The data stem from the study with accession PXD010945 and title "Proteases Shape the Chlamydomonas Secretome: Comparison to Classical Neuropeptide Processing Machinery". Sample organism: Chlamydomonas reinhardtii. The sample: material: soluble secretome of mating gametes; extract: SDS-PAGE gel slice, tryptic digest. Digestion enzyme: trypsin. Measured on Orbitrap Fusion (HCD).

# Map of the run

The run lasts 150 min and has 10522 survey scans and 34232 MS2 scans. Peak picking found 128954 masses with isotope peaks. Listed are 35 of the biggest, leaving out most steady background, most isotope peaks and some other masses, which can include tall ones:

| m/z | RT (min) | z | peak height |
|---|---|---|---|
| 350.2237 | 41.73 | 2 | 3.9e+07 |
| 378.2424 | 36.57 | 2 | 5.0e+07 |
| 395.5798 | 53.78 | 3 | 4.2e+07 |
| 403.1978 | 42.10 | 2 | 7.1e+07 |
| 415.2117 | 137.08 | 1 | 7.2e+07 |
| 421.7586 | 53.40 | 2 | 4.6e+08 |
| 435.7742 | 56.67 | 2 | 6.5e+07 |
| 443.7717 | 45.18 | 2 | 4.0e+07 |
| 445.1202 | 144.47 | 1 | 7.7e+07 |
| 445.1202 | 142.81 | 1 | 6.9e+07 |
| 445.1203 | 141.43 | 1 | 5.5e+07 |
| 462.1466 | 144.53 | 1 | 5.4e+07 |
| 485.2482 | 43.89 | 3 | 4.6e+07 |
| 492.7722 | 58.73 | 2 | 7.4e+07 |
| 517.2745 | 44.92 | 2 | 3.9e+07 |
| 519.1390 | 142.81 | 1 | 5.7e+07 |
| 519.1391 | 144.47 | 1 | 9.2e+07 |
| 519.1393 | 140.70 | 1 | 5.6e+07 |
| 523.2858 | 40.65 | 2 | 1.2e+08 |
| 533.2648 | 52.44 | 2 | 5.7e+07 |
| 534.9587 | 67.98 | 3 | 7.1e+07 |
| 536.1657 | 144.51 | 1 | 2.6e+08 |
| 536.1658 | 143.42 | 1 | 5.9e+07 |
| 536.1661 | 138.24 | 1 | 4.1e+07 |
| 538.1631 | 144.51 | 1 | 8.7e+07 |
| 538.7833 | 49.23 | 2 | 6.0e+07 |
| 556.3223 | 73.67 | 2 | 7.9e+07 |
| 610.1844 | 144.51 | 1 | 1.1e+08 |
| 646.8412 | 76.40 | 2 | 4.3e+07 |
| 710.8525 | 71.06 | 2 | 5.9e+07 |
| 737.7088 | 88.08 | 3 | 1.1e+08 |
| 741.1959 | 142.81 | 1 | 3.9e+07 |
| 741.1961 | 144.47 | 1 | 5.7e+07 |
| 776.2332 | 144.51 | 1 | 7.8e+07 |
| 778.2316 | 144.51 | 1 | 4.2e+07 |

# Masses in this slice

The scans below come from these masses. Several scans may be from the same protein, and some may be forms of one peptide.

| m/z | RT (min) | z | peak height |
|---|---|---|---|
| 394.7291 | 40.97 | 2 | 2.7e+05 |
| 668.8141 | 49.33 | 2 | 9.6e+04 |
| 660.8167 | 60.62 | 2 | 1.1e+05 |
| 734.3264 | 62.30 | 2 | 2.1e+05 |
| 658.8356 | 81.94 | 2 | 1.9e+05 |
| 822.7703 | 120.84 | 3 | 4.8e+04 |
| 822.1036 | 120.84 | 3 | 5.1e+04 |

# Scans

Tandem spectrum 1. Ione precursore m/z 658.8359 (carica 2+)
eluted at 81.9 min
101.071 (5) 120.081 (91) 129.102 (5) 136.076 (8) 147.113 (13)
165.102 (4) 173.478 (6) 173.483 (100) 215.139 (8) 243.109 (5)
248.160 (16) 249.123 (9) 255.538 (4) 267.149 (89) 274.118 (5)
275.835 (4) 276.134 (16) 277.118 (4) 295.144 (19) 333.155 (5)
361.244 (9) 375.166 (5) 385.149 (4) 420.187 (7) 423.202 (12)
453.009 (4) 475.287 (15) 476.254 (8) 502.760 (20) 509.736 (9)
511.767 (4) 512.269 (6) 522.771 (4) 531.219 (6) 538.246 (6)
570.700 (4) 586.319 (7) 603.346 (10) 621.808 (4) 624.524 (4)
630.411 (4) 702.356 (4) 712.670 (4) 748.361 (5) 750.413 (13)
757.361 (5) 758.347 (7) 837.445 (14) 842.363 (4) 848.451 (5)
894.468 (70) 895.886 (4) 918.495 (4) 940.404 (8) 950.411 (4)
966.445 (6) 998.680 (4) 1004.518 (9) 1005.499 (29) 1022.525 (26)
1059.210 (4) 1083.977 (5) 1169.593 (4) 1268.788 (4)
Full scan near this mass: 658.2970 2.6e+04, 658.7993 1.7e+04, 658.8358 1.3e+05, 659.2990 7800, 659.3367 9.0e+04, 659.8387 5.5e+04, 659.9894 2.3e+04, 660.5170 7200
Marked peaks: 101.071 imm(Q), 120.081 imm(F), 129.102 y1-H2O, 147.113 y1, 215.139 internal-LT, 243.109 internal-QN, 248.160 y2, 267.149 a2, 276.134 internal-FQ, 295.144 b2, 333.155 internal-FQG, 361.244 y3, 420.187 internal-FQGS, 423.202 b3, 475.287 y4, 502.760 y9-H2O²⁺, 511.767 y9²⁺, 586.319 y5-NH3, 603.346 y5, 750.413 y6, 837.445 y7, 894.468 y8, 1004.518 y9-H2O, 1005.499 y9-NH3, 1022.525 y9, 1169.593 y10
First choice: FFQGSFQNLTK
ID confidence: 99%
Source protein: indole-3-glycerol-phosphate synthase (CHLRE_13g602350v5, A0A2K3D197)

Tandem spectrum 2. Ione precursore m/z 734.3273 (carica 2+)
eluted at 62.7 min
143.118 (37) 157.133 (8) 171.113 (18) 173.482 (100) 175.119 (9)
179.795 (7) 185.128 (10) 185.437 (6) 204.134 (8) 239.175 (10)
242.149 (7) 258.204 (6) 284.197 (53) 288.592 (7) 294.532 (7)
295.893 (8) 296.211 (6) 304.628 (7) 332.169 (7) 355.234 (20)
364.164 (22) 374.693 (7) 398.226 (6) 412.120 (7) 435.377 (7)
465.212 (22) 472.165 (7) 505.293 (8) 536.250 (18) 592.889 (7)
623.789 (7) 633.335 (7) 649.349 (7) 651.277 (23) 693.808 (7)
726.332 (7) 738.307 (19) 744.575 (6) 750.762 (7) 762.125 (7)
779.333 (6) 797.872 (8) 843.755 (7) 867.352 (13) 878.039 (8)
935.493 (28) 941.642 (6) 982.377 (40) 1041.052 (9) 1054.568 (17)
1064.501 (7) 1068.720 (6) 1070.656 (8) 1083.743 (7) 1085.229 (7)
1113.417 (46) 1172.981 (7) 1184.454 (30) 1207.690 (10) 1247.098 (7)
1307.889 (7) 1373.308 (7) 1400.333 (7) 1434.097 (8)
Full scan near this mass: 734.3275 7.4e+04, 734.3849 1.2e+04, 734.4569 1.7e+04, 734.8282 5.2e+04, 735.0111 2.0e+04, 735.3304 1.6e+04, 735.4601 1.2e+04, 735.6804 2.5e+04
Marked peaks: 332.169 b3, 651.277 y5, 779.333 y6
First choice: MSLEDLQNQM[Oxidation]DK
ID confidence: 35%
Source protein: CBM20 domain-containing protein (CHLRE_02g091750v5, A0A2K3E1A7), if the peptide is right

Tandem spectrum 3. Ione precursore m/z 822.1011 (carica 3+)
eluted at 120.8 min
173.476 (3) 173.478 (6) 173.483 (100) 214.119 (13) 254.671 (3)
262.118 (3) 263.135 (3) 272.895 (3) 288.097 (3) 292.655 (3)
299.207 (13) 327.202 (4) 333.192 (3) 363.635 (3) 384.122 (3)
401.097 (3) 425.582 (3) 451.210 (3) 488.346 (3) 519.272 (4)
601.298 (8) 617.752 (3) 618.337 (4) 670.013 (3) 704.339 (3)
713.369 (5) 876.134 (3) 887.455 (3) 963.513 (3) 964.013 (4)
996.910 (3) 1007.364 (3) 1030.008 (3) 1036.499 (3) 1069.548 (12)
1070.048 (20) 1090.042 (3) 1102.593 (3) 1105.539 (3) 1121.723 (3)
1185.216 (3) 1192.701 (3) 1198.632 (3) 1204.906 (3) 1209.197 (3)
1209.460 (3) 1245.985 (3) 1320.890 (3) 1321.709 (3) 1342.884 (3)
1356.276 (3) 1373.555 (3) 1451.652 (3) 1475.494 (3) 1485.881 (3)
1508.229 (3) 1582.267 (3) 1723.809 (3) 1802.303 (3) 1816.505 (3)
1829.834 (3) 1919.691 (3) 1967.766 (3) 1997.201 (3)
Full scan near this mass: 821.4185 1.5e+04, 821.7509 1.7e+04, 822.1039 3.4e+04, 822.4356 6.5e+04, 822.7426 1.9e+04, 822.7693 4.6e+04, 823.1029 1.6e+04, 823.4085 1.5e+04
Marked peaks: 214.119 b3, 299.207 a4, 327.202 b4, 333.192 y2, 519.272 y3, 618.337 y4, 963.513 y15²⁺, 964.013 y15²⁺+i, 1069.548 y17²⁺, 1070.048 y17²⁺+i, 1102.593 y8
First choice: VGGLPDENKPQNILEEIVWWK
ID confidence: 90%
Source protein: indole-3-glycerol-phosphate synthase (CHLRE_13g602350v5, A0A2K3D197)

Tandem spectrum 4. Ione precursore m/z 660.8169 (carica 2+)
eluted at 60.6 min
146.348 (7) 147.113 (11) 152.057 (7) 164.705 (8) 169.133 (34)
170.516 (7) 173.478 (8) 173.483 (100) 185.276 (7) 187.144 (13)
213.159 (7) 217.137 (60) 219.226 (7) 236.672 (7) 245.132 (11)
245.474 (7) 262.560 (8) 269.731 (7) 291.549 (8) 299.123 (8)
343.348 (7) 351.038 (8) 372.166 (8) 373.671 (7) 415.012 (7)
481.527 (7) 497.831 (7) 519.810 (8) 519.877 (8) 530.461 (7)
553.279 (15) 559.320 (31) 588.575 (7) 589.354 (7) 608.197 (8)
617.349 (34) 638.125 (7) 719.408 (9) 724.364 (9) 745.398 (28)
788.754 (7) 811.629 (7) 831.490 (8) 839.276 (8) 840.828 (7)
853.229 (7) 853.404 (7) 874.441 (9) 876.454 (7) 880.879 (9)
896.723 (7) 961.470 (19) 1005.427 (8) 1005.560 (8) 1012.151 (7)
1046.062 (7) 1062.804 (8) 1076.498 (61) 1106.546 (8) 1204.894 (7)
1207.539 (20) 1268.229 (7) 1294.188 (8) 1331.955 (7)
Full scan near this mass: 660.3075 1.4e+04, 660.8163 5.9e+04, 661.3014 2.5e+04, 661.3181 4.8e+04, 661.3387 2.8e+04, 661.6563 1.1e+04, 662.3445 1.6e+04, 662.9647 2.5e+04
Marked peaks: 147.113 y1, 217.137 a2, 245.132 b2, 372.166 internal-WGQ, 559.320 y5, 745.398 y6, 874.441 y7, 961.470 y8, 1076.498 y9, 1207.539 y10
First choice: IMDSEWGQQVK
ID confidence: 99%
Source protein: indole-3-glycerol-phosphate synthase (CHLRE_13g602350v5, A0A2K3D197)

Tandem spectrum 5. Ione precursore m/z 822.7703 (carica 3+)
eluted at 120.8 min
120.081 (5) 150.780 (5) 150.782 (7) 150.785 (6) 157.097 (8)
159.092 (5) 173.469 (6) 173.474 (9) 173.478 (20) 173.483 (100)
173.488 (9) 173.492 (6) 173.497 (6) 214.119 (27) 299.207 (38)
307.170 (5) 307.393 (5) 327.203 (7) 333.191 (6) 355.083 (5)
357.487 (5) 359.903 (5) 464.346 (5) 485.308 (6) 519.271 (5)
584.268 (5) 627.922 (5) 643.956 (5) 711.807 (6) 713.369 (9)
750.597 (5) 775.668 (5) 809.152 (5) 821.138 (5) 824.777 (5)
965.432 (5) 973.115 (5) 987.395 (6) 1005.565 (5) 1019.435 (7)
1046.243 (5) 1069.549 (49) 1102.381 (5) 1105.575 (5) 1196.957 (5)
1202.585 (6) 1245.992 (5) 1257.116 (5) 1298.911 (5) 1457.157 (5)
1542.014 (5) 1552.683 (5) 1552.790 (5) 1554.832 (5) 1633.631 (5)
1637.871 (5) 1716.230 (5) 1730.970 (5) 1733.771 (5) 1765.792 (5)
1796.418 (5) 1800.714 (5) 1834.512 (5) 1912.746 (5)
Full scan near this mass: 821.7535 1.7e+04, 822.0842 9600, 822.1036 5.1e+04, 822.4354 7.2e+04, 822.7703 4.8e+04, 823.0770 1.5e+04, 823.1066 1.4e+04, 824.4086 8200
Marked peaks: 157.097 b2, 159.092 imm(W), 214.119 b3, 299.207 a4, 327.203 b4, 333.191 y2, 519.271 y3, 584.268 internal-PDENK, 1069.549 y17²⁺, 1554.832 y12
First choice: VGGLPDENKPQNILEEIVWWK picked at isotope +2
ID confidence: 85%
Source protein: indole-3-glycerol-phosphate synthase (CHLRE_13g602350v5, A0A2K3D197)

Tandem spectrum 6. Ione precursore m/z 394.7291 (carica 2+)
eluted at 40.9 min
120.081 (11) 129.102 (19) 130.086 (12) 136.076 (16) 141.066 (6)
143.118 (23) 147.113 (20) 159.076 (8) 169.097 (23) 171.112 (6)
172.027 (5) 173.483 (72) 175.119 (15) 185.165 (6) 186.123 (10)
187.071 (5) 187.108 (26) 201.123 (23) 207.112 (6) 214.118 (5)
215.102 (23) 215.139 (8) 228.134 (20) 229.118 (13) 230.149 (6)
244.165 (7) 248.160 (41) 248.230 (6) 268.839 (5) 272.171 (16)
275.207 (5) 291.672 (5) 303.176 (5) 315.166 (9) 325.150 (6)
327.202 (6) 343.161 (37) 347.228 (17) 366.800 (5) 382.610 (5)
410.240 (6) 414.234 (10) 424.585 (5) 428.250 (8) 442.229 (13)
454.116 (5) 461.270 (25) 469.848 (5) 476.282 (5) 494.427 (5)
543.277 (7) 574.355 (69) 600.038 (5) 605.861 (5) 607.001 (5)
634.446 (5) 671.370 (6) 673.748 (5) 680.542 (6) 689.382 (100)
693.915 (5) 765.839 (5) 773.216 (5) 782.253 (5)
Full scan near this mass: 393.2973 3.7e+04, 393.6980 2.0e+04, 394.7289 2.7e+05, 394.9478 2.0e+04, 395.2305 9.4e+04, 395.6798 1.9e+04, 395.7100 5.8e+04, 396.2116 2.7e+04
Marked peaks: 129.102 y1-H2O, 130.086 y1-NH3, 147.113 y1, 186.123 internal-NV-CO, 187.108 a2, 201.123 internal-VT, 214.118 internal-NV, 215.102 b2, 228.134 internal-LN, 229.118 internal-DL, 230.149 y2-H2O, 248.160 y2, 315.166 internal-NVT, 327.202 internal-LNV, 343.161 internal-DLN, 347.228 y3, 414.234 a4, 428.250 internal-LNVT, 442.229 b4, 461.270 y4, 574.355 y5, 671.370 y6-H2O, 689.382 y6
First choice: VDLNVTK
ID confidence: 99%
Source protein: indole-3-glycerol-phosphate synthase (CHLRE_13g602350v5, A0A2K3D197)

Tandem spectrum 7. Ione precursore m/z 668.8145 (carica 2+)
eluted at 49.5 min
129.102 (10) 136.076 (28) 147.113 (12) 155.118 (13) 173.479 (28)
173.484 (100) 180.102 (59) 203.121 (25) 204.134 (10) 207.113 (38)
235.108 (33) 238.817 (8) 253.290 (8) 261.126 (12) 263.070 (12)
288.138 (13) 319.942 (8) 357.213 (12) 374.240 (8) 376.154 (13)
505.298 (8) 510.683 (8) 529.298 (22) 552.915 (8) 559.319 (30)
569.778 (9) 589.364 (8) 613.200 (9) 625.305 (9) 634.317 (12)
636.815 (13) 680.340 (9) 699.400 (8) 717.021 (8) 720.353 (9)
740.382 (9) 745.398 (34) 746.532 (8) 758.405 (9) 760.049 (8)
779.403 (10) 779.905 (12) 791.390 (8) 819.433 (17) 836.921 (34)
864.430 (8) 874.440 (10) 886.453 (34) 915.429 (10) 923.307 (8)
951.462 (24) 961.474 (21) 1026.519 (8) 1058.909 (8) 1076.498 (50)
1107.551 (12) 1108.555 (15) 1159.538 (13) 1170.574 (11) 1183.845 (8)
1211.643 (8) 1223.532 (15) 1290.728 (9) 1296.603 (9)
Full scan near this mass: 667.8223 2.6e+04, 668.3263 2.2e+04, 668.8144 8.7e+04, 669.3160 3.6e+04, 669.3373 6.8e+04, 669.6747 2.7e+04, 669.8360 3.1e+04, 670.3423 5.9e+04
Relative to scan 4, this peptide measures about 16.00 Da heavier. The peaks in common include that scan's y1, y5, y6, y7, y8 and y9. Moved by the same mass: scan 4's b2 to 261.126, y10 to 1223.532.
Marked peaks: 129.102 y1-H2O, 147.113 y1, 261.126 b2, 357.213 y3-NH3, 374.240 y3, 376.154 b3, 559.319 y5, 636.815 precursor-CH4SO²⁺, 745.398 y6, 874.440 y7, 961.474 y8, 1076.498 y9, 1159.538 y10-CH4SO, 1223.532 y10
First choice: IM[Oxidation]DSEWGQQVK
ID confidence: 99%
Source protein: indole-3-glycerol-phosphate synthase (CHLRE_13g602350v5, A0A2K3D197)

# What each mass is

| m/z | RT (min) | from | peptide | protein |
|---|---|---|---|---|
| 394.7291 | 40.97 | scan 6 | VDLNVTK | indole-3-glycerol-phosphate synthase (A0A2K3D197) |
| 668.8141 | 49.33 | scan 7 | IM[Oxidation]DSEWGQQVK | indole-3-glycerol-phosphate synthase (A0A2K3D197) |
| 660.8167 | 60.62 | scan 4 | IMDSEWGQQVK | indole-3-glycerol-phosphate synthase (A0A2K3D197) |
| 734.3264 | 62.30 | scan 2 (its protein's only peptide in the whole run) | MSLEDLQNQM[Oxidation]DK (only a guess) | CBM20 domain-containing protein (A0A2K3E1A7), if the peptide is right (rests on one peptide) |
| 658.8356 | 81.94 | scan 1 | FFQGSFQNLTK | indole-3-glycerol-phosphate synthase (A0A2K3D197) |
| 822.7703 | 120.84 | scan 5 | VGGLPDENKPQNILEEIVWWK picked at isotope +2 | indole-3-glycerol-phosphate synthase (A0A2K3D197) |
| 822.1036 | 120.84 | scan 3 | VGGLPDENKPQNILEEIVWWK | indole-3-glycerol-phosphate synthase (A0A2K3D197) |

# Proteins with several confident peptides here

- Scans 1, 3, 4, 5, 6 and 7: 4 peptides of indole-3-glycerol-phosphate synthase (CHLRE_13g602350v5, A0A2K3D197). These scans cover residues 59-79, 167-177, 272-278 and 280-290 of its 340 residues.